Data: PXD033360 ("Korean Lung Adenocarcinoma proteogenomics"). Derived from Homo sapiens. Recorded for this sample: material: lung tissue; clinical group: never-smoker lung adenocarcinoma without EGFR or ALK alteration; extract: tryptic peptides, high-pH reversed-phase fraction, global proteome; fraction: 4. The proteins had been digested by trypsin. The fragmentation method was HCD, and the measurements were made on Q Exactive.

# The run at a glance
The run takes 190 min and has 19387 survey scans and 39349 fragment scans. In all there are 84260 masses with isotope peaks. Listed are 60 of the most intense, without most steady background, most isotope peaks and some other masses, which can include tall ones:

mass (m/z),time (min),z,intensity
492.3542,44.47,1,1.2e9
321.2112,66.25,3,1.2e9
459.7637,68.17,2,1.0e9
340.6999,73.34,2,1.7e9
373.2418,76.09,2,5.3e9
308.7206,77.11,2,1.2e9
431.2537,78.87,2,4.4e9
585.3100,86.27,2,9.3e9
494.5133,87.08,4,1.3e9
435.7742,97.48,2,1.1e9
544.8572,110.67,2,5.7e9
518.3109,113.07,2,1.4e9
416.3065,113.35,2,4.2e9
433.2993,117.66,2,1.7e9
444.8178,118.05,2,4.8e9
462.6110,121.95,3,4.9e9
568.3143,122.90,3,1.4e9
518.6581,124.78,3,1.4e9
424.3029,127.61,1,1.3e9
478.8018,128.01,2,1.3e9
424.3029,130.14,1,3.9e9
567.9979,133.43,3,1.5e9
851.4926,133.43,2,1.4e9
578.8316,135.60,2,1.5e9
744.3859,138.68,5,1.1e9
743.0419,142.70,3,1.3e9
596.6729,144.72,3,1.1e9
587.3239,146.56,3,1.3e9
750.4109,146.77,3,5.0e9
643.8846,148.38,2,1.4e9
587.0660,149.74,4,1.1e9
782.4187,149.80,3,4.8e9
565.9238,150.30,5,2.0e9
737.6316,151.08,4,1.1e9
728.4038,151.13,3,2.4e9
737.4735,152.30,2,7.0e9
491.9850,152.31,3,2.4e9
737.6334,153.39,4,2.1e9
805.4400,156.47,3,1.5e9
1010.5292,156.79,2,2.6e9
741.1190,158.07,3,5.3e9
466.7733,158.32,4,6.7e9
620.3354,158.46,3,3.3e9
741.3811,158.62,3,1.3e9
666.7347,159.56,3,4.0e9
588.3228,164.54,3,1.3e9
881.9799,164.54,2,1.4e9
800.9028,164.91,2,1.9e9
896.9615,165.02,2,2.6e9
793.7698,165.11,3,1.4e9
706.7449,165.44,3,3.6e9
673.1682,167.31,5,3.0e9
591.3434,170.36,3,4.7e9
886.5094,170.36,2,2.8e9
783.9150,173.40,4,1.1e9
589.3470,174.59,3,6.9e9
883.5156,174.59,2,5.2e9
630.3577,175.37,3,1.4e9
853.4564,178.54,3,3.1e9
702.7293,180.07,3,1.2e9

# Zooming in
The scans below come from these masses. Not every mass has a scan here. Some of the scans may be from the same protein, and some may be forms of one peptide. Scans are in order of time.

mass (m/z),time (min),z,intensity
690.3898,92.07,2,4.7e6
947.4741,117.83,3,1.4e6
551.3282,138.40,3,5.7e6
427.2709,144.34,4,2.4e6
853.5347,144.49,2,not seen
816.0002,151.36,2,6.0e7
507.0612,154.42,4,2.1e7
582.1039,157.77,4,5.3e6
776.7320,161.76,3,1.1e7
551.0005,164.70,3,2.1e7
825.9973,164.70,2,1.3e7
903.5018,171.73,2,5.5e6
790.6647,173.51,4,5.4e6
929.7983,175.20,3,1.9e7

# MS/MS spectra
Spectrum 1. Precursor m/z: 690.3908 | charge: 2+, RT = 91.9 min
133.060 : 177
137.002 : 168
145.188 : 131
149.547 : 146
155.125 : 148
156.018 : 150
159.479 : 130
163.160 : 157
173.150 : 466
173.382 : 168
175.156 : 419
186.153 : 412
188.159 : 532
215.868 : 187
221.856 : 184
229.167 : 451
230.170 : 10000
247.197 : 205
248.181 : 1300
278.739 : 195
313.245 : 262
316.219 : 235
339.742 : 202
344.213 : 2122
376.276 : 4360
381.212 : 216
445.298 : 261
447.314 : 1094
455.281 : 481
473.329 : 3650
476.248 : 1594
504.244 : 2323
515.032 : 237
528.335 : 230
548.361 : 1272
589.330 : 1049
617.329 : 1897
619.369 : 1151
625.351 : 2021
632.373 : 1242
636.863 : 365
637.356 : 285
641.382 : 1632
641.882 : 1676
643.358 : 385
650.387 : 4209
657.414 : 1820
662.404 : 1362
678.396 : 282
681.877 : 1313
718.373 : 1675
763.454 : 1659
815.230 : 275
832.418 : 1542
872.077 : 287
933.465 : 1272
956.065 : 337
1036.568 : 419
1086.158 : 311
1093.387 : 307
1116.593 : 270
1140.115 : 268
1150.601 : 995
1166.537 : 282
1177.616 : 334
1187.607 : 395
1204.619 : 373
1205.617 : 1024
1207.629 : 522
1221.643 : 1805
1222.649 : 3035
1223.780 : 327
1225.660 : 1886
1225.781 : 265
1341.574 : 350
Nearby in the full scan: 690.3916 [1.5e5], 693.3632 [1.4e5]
Interpretation: [+229.1629]-NC[+57.0215]LTNTAK[+229.1629]
Certainty: secure
Alternatives: n/a
Ion assignments: y1 376.276; y2 447.314; y3 548.361; y4 662.404; y5 763.454; y7 1036.568; b1 344.213; b2 504.244; b3 617.329; b4 718.373; b5 832.418; b6 933.465; a1 316.219; a2 476.248; a3 589.330; parent-NH3(2+) 681.877; whole tag 230.170

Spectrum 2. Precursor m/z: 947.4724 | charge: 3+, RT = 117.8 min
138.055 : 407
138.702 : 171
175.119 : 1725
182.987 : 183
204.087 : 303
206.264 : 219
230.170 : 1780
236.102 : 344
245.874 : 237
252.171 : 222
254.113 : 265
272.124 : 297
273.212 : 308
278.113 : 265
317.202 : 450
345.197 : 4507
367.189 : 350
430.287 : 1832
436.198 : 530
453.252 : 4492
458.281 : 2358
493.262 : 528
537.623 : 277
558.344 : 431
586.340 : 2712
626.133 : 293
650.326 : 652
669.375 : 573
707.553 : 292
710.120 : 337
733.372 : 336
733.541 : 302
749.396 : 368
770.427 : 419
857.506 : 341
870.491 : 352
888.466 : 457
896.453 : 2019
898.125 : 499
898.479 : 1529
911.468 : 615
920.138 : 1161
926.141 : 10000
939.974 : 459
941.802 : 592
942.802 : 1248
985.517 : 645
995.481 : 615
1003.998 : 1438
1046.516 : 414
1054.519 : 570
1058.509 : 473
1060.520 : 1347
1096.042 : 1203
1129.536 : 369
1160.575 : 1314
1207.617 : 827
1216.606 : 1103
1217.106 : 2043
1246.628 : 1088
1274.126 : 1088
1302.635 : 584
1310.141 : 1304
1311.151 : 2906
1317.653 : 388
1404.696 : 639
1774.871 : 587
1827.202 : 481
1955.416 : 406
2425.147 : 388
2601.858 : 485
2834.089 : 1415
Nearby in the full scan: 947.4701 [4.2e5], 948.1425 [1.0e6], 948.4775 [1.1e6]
Interpretation: [+229.1629]-DIQM[+15.9949]TQSPSSVSASVGDRVTITC[+57.0215]R
Certainty: secure
Alternatives: n/a
Ion assignments: y1 175.119; y3 436.198; y5 650.326; y6 749.396; y7(2+) 453.252; y17(2+) 896.453; y18(2+) 939.974; y19(2+) 1003.998; y20(2+) 1054.519; b1 345.197; b2 458.281; b3 586.340; b4 733.372; b18(2+) 1046.516; b19(2+) 1096.042; y7-NH3 888.466; y9-NH3 1060.520; y11-NH3 1246.628; y12-NH3 1317.653; y13-NH3 1404.696; y17-NH3 1774.871; y19-NH3(2+) 995.481; b4-CH4SO 669.375; b5-CH4SO 770.427; b6-CH4SO 898.479; b7-CH4SO 985.517; b8-NH3 1129.536; a1 317.202; a2 430.287; a3 558.344; parent-CH4SO(3+) 926.141; parent-NH3(3+) 941.802; internal SPS-H2O 254.113; internal SPS 272.124; whole tag 230.170

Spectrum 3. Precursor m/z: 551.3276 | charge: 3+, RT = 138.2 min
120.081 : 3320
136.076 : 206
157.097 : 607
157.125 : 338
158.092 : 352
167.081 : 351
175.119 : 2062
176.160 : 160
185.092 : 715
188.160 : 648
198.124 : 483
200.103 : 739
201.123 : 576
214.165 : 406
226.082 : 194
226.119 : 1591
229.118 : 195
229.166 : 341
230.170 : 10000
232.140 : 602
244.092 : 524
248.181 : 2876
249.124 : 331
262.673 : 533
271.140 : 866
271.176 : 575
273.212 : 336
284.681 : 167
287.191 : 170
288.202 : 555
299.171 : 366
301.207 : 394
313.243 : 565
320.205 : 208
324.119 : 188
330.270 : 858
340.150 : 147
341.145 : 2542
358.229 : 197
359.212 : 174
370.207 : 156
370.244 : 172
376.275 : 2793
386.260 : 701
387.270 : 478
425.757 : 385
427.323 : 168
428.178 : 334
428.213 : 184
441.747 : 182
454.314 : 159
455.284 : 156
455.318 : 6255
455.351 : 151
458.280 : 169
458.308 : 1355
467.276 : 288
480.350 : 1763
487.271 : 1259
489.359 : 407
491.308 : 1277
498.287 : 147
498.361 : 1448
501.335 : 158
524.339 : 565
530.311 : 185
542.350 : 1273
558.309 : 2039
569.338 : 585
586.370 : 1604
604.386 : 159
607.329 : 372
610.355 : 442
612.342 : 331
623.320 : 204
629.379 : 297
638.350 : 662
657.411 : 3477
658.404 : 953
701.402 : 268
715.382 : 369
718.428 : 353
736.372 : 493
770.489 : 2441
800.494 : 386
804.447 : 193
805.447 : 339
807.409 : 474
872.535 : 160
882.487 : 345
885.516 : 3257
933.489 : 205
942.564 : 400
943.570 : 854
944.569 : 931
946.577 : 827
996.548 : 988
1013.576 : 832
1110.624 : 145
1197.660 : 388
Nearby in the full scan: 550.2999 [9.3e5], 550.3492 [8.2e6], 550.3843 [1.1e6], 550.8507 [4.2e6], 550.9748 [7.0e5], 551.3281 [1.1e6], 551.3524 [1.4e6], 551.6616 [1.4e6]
Interpretation: K[+229.1629]PSPQDIAQAVLR
Certainty: secure
Alternatives: n/a
Ion assignments: y1 175.119; y2 288.202; y3 387.270; y4 458.308; y5 586.370; y6 657.411; y7 770.489; y8 885.516; y9 1013.576; y10 1110.624; y11 1197.660; b2 455.318; b3 542.350; b4(2+) 320.205; b6 882.487; b6(2+) 441.747; b7(2+) 498.287; y1-NH3 158.092; y2-NH3 271.176; y3-NH3 370.244; y5-NH3 569.338; y9-NH3 996.548; b3-H2O 524.339; b3-H2O(2+) 262.673; a1 330.270; a2 427.323; internal AQA 271.140; internal QAV 299.171; internal PQD 341.145; internal AQAV 370.207; internal SPQD 428.178; internal QDIA 428.213; whole tag 230.170

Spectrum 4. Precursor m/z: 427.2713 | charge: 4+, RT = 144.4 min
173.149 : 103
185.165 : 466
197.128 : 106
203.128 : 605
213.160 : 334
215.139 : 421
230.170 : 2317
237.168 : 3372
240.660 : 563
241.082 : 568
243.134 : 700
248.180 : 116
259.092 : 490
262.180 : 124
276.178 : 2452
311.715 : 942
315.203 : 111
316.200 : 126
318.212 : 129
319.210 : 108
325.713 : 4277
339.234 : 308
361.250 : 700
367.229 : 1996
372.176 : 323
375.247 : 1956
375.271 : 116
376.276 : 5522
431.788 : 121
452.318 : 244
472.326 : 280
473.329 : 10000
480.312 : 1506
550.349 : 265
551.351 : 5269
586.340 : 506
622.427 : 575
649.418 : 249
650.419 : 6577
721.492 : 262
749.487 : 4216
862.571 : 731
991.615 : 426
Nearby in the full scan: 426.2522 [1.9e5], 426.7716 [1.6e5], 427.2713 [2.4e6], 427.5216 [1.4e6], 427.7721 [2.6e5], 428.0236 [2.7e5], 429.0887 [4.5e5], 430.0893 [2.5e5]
Interpretation: [+229.1629]-HIAVVLEEIPK[+229.1629]
Certainty: secure
Alternatives: n/a
Ion assignments: y1 376.276; y2 473.329; y2(2+) 237.168; b1 367.229; b2 480.312; b2(2+) 240.660; b3 551.351; b3(2+) 276.178; b4 650.419; b4(2+) 325.713; b5 749.487; b5(2+) 375.247; b6 862.571; b6(2+) 431.788; b7 991.615; a1 339.234; a2 452.318; a4 622.427; a5 721.492; internal VL-CO 185.165; internal VL 213.160; internal LE-CO 215.139; internal EE-H2O 241.082; internal LE 243.134; internal EE 259.092; internal LEE 372.176; whole tag 230.170

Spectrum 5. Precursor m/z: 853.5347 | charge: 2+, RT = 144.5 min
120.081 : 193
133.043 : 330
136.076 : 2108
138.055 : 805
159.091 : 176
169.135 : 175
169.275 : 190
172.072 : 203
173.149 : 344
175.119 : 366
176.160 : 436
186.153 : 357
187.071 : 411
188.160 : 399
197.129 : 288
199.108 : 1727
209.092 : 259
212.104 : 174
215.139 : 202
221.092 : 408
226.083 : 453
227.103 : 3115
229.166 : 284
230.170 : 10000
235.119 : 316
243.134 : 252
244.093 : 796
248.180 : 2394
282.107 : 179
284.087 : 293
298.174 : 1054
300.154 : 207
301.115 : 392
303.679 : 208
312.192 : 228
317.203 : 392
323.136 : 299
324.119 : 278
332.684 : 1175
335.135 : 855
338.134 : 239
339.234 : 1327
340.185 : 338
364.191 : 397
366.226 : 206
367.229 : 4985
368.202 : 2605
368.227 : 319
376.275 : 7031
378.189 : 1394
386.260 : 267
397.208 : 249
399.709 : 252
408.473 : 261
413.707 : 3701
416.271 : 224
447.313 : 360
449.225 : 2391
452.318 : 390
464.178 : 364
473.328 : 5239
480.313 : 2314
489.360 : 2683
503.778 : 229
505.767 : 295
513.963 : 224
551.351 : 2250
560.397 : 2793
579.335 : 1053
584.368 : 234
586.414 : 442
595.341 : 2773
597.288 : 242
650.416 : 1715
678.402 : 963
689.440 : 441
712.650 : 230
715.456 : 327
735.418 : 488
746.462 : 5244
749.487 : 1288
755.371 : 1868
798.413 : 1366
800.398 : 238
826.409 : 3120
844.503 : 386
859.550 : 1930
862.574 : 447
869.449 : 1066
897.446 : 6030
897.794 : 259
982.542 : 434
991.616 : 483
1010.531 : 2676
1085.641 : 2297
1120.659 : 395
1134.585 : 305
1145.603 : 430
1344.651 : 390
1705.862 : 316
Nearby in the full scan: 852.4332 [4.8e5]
Same neutral mass as scan 4, at another charge and at about the same time. The peaks in common include scan 4's b2, b3, b4, b5, b6, b7, y1 and y2.
Interpretation: [+229.1629]-HIAVVLEEIPK[+229.1629]
Certainty: secure
Alternatives: n/a
Ion assignments: y1 376.275; y2 473.328; y3 586.414; y4 715.456; y5 844.503; b1 367.229; b2 480.313; b3 551.351; b4 650.416; b5 749.487; b6 862.574; b7 991.616; b8 1120.659; a1 339.234; a2 452.318; internal EIP 340.185; whole tag 230.170

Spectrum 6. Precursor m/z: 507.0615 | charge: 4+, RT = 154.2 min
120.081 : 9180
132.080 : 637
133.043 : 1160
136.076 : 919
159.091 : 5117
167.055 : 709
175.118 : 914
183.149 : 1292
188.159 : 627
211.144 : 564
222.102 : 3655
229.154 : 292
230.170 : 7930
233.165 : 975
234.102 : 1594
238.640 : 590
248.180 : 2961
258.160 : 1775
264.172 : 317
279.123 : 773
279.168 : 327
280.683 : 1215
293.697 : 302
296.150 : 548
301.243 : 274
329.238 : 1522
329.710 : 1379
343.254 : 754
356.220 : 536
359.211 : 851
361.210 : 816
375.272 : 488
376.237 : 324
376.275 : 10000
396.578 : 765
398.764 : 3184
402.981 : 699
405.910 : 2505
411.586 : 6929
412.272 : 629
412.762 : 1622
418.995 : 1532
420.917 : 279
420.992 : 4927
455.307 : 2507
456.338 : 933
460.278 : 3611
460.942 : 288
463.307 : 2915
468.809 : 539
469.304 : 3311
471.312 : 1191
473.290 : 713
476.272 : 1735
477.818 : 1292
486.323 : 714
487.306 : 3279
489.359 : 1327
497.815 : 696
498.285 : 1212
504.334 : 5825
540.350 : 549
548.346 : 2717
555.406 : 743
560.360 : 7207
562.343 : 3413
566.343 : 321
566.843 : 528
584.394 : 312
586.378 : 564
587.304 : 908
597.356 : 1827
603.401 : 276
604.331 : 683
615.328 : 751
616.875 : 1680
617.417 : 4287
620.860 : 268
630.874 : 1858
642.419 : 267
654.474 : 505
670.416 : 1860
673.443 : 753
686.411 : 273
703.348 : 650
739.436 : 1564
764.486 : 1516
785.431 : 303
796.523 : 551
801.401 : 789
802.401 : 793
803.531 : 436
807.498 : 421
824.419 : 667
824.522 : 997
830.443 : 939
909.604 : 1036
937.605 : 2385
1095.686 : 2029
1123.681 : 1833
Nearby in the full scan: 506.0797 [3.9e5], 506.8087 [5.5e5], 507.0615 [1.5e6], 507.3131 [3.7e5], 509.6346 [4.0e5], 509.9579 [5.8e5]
Interpretation: [+229.1629]-ERVPILWHFLQK[+229.1629] isolated at M+1
Certainty: secure
Alternatives: n/a
Ion assignments: y1 376.275; y2 504.334; y3 617.417; y4 764.486; b1 359.211; b2(2+) 258.160; b4(2+) 356.220; b5 824.522; b5(2+) 412.762; b6 937.605; b6(2+) 469.304; b7 1123.681; b7(2+) 562.343; b8(2+) 630.874; b8(3+) 420.917; y2-H2O 486.323; y2-NH3 487.306; b2-NH3 498.285; b3-NH3 597.356; b5-NH3 807.498; a5 796.523; a6 909.604; a7 1095.686; immonium F 120.081; immonium W 159.091; whole tag 230.170

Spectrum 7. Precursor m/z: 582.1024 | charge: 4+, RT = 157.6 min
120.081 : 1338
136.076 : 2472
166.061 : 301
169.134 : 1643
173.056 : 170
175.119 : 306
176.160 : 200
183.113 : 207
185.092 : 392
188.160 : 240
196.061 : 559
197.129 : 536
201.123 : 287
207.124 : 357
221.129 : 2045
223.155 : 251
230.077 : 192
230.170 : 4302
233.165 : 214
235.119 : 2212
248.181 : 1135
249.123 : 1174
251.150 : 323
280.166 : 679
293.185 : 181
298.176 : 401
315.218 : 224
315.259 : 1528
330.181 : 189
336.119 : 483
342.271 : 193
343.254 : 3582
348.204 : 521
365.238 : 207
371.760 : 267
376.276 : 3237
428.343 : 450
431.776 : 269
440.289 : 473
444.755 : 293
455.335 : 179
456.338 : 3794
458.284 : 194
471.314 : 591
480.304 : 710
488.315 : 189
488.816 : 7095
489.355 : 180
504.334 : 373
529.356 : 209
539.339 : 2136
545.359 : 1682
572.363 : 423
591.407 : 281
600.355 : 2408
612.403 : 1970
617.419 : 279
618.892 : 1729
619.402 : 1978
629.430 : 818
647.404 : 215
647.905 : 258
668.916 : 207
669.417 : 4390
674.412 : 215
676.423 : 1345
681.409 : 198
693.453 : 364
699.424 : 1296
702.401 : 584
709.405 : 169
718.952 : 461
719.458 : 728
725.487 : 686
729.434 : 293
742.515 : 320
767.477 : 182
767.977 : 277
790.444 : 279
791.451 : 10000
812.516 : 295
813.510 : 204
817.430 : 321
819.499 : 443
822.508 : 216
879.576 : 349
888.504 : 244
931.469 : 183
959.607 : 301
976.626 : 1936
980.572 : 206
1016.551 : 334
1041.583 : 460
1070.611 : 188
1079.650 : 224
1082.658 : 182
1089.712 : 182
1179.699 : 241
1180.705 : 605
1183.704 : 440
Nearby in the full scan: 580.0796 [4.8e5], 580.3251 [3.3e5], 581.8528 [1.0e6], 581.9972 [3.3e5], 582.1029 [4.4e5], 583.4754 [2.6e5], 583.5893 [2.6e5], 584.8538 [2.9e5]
Interpretation: [+229.1629]-IIYGDPVTFLPHLPRK[+229.1629] isolated at M+1
Certainty: secure
Alternatives: n/a
Ion assignments: y1 376.276; y3 629.430; y3(2+) 315.218; y4 742.515; y4(2+) 371.760; y5 879.576; y5(2+) 440.289; y6 976.626; y6(2+) 488.816; y7 1089.712; y7(2+) 545.359; y8(2+) 618.892; y9(2+) 669.417; y10(2+) 718.952; y11(2+) 767.477; b1 343.254; b2 456.338; b3 619.402; b4 676.423; b5 791.451; b6 888.504; y3-NH3 612.403; y4-NH3 725.487; y5-NH3(2+) 431.776; y6-NH3 959.607; y6-NH3(2+) 480.304; b8-H2O 1070.611; a1 315.259; a2 428.343; a3 591.407; internal PV-CO 169.134; internal GD 173.056; internal VT-H2O 183.113; internal PV 197.129; internal VT 201.123; internal PH-CO 207.124; internal TF-CO 221.129; internal HL-CO 223.155; internal PH 235.119; internal TF 249.123; internal HL 251.150; internal PVT-H2O 280.166; internal PVT 298.176; internal YGD 336.119; internal LPH 348.204; immonium F 120.081; immonium Y 136.076; whole tag 230.170; y10(2+) 13C 719.458; y11(2+) 13C 767.977

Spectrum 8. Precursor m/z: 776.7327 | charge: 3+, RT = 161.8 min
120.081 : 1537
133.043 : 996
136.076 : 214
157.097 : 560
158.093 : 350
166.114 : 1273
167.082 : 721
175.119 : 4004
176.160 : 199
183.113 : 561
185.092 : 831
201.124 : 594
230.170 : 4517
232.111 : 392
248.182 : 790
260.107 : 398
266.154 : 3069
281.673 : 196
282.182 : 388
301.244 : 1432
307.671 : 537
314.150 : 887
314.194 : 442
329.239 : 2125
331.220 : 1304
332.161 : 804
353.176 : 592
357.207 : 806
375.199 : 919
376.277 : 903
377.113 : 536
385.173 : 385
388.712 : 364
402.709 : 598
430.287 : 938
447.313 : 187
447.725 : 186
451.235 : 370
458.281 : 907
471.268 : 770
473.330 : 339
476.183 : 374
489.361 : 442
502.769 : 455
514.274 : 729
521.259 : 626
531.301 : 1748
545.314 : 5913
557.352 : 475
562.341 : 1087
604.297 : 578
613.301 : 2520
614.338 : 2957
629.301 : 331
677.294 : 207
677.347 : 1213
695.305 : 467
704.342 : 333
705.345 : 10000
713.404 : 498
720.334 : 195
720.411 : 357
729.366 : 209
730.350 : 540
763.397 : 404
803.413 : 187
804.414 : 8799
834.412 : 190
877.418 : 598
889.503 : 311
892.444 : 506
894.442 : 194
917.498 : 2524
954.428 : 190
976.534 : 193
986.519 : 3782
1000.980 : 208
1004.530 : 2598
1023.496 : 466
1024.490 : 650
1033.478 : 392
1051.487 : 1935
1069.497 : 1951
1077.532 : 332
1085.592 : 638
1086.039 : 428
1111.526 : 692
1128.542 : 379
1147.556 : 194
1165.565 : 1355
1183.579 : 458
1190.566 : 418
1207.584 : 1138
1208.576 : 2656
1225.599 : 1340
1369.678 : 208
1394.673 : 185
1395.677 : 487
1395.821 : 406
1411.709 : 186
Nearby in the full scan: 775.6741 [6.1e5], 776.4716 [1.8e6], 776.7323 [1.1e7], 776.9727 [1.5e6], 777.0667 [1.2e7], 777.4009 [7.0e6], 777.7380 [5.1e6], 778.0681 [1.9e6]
Interpretation: [+229.1629]-VTDC[+57.0215]VISVPSFFTDAERR
Certainty: secure
Alternatives: n/a
Ion assignments: y1 175.119; y2 331.220; y2(2+) 166.114; y4 531.301; y4(2+) 266.154; y7 894.442; y7(2+) 447.725; y8(2+) 521.259; y9 1128.542; y10 1225.599; y10(2+) 613.301; y12 1411.709; y15(2+) 892.444; b1 329.239; b2 430.287; b3 545.314; b4 705.345; b5 804.414; b6 917.498; b7 1004.530; b17(2+) 1077.532; y1-NH3 158.093; y2-NH3 314.194; y4-NH3 514.274; y5-NH3 629.301; y6-H2O 729.366; y6-NH3 730.350; y7-NH3 877.418; y8-H2O 1023.496; y8-NH3 1024.490; y9-NH3 1111.526; y10-H2O 1207.584; y10-NH3 1208.576; y10-H2O(2+) 604.297; y12-NH3 1394.673; b7-H2O 986.519; b8-H2O 1085.592; a1 301.244; a4 677.347; a6 889.503; a7 976.534; internal PS-CO 157.097; internal PS-H2O 167.082; internal IS-H2O 183.113; internal PS 185.092; internal IS 201.124; internal C[+57.0215]V-CO 232.111; internal C[+57.0215]V 260.107; internal PSF-H2O 314.150; internal PSF 332.161; internal TDC[+57.0215] 377.113; internal TDC[+57.0215]V 476.183; internal PSFFTD 695.305; immonium F 120.081; immonium C(cam) 133.043; whole tag 230.170

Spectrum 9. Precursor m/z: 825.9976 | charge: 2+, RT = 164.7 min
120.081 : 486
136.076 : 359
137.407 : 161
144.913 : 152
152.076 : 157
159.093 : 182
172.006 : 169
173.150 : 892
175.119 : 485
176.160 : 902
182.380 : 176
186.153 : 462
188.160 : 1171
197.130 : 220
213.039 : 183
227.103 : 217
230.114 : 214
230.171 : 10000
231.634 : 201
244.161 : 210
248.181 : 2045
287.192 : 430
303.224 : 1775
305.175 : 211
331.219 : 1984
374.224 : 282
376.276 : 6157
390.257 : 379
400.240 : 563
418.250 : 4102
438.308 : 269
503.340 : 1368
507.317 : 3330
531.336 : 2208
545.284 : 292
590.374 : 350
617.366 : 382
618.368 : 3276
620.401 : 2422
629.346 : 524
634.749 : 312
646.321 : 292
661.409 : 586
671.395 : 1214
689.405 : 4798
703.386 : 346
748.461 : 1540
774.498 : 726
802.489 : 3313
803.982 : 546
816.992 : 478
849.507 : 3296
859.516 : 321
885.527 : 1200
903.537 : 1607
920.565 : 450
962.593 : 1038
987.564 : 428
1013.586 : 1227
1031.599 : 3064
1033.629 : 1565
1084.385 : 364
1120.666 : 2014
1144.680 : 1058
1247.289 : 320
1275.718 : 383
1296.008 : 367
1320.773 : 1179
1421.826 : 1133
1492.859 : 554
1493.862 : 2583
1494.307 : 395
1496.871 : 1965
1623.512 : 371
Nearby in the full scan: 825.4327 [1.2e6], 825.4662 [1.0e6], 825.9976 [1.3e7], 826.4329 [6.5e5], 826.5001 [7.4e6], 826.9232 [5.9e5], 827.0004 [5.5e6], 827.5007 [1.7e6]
Interpretation: [+229.1629]-TSLSALTQLMK[+229.1629]
Certainty: secure
Alternatives: n/a
Ion assignments: y1 376.276; y2 507.317; y3 620.401; y4 748.461; y5 849.507; y6 962.593; y7 1033.629; y8 1120.666; y10 1320.773; b1 331.219; b2 418.250; b3 531.336; b4 618.368; b5 689.405; b6 802.489; b7 903.537; b8 1031.599; b9 1144.680; b10 1275.718; b2-H2O 400.240; b5-H2O 671.395; b7-H2O 885.527; b8-H2O 1013.586; a1 303.224; a2 390.257; a3 503.340; a4 590.374; a5 661.409; a6 774.498; parent-H2O(2+) 816.992; internal TQ 230.114; whole tag 230.171

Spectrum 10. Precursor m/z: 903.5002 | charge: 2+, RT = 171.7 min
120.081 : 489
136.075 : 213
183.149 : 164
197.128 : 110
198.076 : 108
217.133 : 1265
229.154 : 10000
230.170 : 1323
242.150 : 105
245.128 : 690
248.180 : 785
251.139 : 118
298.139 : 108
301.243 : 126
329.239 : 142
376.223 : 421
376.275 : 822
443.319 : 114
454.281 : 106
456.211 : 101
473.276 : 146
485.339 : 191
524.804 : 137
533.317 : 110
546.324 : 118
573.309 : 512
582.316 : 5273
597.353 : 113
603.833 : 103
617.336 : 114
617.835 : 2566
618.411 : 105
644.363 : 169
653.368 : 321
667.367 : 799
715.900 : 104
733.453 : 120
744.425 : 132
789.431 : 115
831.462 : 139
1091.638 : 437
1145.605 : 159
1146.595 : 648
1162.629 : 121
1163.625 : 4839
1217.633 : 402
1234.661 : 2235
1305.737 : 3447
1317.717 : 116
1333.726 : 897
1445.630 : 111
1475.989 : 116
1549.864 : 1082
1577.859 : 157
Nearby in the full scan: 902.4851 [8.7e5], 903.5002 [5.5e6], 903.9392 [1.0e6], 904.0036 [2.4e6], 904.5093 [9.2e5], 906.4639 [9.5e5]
Interpretation: [+229.1629]-VREFSVTDAVPFPI
Certainty: secure
Alternatives: n/a
Ion assignments: y2 229.154; y3 376.223; y4 473.276; b1 329.239; b2 485.339; b7(2+) 524.804; b8 1163.625; b8(2+) 582.316; b9 1234.661; b9(2+) 617.835; b10 1333.726; b10(2+) 667.367; b11(2+) 715.900; b12 1577.859; b12(2+) 789.431; b3-NH3 597.353; b4-NH3 744.425; b5-NH3 831.462; b8-H2O 1145.605; b8-NH3 1146.595; b8-H2O(2+) 573.309; b9-NH3 1217.633; a1 301.243; a10 1305.737; a12 1549.864; internal VP 197.128; internal PF-CO 217.133; internal PF 245.128; immonium F 120.081; whole tag 230.170

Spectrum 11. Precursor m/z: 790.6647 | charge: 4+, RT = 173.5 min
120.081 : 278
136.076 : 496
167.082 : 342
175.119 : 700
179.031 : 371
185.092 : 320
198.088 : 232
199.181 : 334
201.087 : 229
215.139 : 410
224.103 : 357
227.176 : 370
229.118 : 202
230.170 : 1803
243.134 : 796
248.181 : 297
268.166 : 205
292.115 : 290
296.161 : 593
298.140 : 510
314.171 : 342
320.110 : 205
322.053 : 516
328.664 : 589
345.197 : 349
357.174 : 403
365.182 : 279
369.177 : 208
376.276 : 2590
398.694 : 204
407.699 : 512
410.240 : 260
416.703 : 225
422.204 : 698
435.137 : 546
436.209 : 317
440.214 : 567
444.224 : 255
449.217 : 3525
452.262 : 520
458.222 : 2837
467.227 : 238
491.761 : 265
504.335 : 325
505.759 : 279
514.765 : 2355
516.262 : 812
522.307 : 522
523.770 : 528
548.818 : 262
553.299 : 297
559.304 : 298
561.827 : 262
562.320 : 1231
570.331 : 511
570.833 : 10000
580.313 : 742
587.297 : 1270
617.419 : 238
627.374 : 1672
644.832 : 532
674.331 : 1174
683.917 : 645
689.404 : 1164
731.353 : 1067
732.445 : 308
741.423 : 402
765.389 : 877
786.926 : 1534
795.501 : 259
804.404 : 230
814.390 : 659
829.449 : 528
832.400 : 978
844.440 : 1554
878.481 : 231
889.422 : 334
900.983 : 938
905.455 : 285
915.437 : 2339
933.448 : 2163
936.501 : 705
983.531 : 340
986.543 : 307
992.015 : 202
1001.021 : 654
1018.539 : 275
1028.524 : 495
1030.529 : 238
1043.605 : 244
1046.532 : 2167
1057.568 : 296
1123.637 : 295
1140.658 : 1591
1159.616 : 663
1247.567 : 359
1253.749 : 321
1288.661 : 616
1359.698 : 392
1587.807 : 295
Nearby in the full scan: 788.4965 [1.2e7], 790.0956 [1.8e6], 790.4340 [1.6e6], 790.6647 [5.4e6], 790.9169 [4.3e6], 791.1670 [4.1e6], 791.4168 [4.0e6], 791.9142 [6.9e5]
Interpretation: none found

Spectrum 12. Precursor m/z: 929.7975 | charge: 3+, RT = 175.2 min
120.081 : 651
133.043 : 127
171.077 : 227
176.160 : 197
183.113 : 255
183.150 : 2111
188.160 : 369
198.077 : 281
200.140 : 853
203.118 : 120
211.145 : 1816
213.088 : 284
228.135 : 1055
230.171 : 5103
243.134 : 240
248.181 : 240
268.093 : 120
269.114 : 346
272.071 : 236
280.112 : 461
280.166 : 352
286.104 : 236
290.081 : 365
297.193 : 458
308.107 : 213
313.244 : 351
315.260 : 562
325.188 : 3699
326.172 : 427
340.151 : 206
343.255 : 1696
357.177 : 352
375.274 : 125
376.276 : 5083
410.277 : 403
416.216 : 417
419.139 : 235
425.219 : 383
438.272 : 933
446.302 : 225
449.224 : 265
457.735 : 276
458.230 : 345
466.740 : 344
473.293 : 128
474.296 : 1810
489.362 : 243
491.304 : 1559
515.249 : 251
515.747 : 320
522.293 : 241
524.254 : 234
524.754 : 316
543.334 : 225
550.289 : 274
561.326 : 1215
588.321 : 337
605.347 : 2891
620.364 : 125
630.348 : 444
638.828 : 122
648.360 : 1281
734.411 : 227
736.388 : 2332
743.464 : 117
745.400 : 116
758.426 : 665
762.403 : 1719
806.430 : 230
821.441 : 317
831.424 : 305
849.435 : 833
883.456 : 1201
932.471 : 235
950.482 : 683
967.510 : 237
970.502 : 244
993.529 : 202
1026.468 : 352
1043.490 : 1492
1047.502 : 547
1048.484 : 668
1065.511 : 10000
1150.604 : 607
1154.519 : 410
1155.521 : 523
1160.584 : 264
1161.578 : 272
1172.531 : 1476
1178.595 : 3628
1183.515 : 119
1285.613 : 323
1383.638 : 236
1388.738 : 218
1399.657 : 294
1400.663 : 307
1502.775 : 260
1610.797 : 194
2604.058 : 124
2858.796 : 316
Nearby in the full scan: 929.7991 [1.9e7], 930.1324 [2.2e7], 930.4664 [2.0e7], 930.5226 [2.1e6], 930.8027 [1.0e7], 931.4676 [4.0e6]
Interpretation: [+229.1629]-LMSSNSTDLPLNIEC[+57.0215]FMNDK[+229.1629]
Certainty: secure
Alternatives: n/a
Ion assignments: y1 376.276; y2 491.304; y3 605.347; y4 736.388; y5 883.456; y6 1043.490; y7 1172.531; y8 1285.613; y9 1399.657; b1 343.255; b2 474.296; b3 561.326; b4 648.360; b5 762.403; b6 849.435; b7 950.482; b8 1065.511; b9 1178.595; b11 1388.738; b12 1502.775; y2-H2O 473.293; y3-NH3 588.321; y6-NH3 1026.468; y7-H2O 1154.519; b4-H2O 630.348; b6-H2O 831.424; b7-H2O 932.471; b8-H2O 1047.502; b8-NH3 1048.484; b9-H2O 1160.584; b9-NH3 1161.578; a1 315.260; a2 446.302; a4 620.364; a5 734.411; a6 821.441; a9 1150.604; internal LP-CO 183.150; internal LN-CO 200.140; internal LP 211.145; internal LN 228.135; internal IE 243.134; internal EC[+57.0215]-H2O 272.071; internal C[+57.0215]F-CO 280.112; internal EC[+57.0215] 290.081; internal C[+57.0215]F 308.107; internal PLN 325.188; internal DLP 326.172; internal NIE 357.177; internal LPLN 438.272; immonium F 120.081; immonium C(cam) 133.043; whole tag 230.171; y7-H2O 13C 1155.521; y9 13C 1400.663

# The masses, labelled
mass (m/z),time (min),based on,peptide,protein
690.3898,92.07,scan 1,[+229.1629]-NC[+57.0215]LTNTAK[+229.1629],RNF213
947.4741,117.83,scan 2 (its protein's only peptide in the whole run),[+229.1629]-DIQM[+15.9949]TQSPSSVSASVGDRVTITC[+57.0215]R,IGKV1D-12 (or a close relative) (rests on one peptide)
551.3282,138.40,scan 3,K[+229.1629]PSPQDIAQAVLR,RNF213
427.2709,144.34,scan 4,[+229.1629]-HIAVVLEEIPK[+229.1629],STXBP3
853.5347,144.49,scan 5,[+229.1629]-HIAVVLEEIPK[+229.1629],STXBP3
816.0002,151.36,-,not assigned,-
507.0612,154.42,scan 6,[+229.1629]-ERVPILWHFLQK[+229.1629] isolated at M+1,RNF213
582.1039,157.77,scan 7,[+229.1629]-IIYGDPVTFLPHLPRK[+229.1629] isolated at M+1,RNF213
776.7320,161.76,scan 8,[+229.1629]-VTDC[+57.0215]VISVPSFFTDAERR,HSPH1
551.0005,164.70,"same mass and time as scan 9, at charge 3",[+229.1629]-TSLSALTQLMK[+229.1629],STXBP3
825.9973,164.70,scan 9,[+229.1629]-TSLSALTQLMK[+229.1629],STXBP3
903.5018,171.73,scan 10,[+229.1629]-VREFSVTDAVPFPI,HSPH1
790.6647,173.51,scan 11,not assigned,-
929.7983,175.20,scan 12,[+229.1629]-LMSSNSTDLPLNIEC[+57.0215]FMNDK[+229.1629],HSPH1

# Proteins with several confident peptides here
- Scans 1, 3, 6 and 7: 4 peptides of E3 ubiquitin-protein ligase RNF213 (RNF213, Q63HN8). These scans cover residues 2973-2985, 3364-3371, 4717-4732 and 4763-4774 of its 5207 residues.
- Scans 4, 5 and 9: 2 peptides of Syntaxin-binding protein 3 (STXBP3, O00186). These scans cover residues 296-306 and 322-332 of its 592 residues.
- Scans 8, 10 and 12: 3 peptides of Heat shock protein 105 kDa (HSPH1, Q92598). These scans cover residues 137-154, 276-295 and 389-402 of its 858 residues.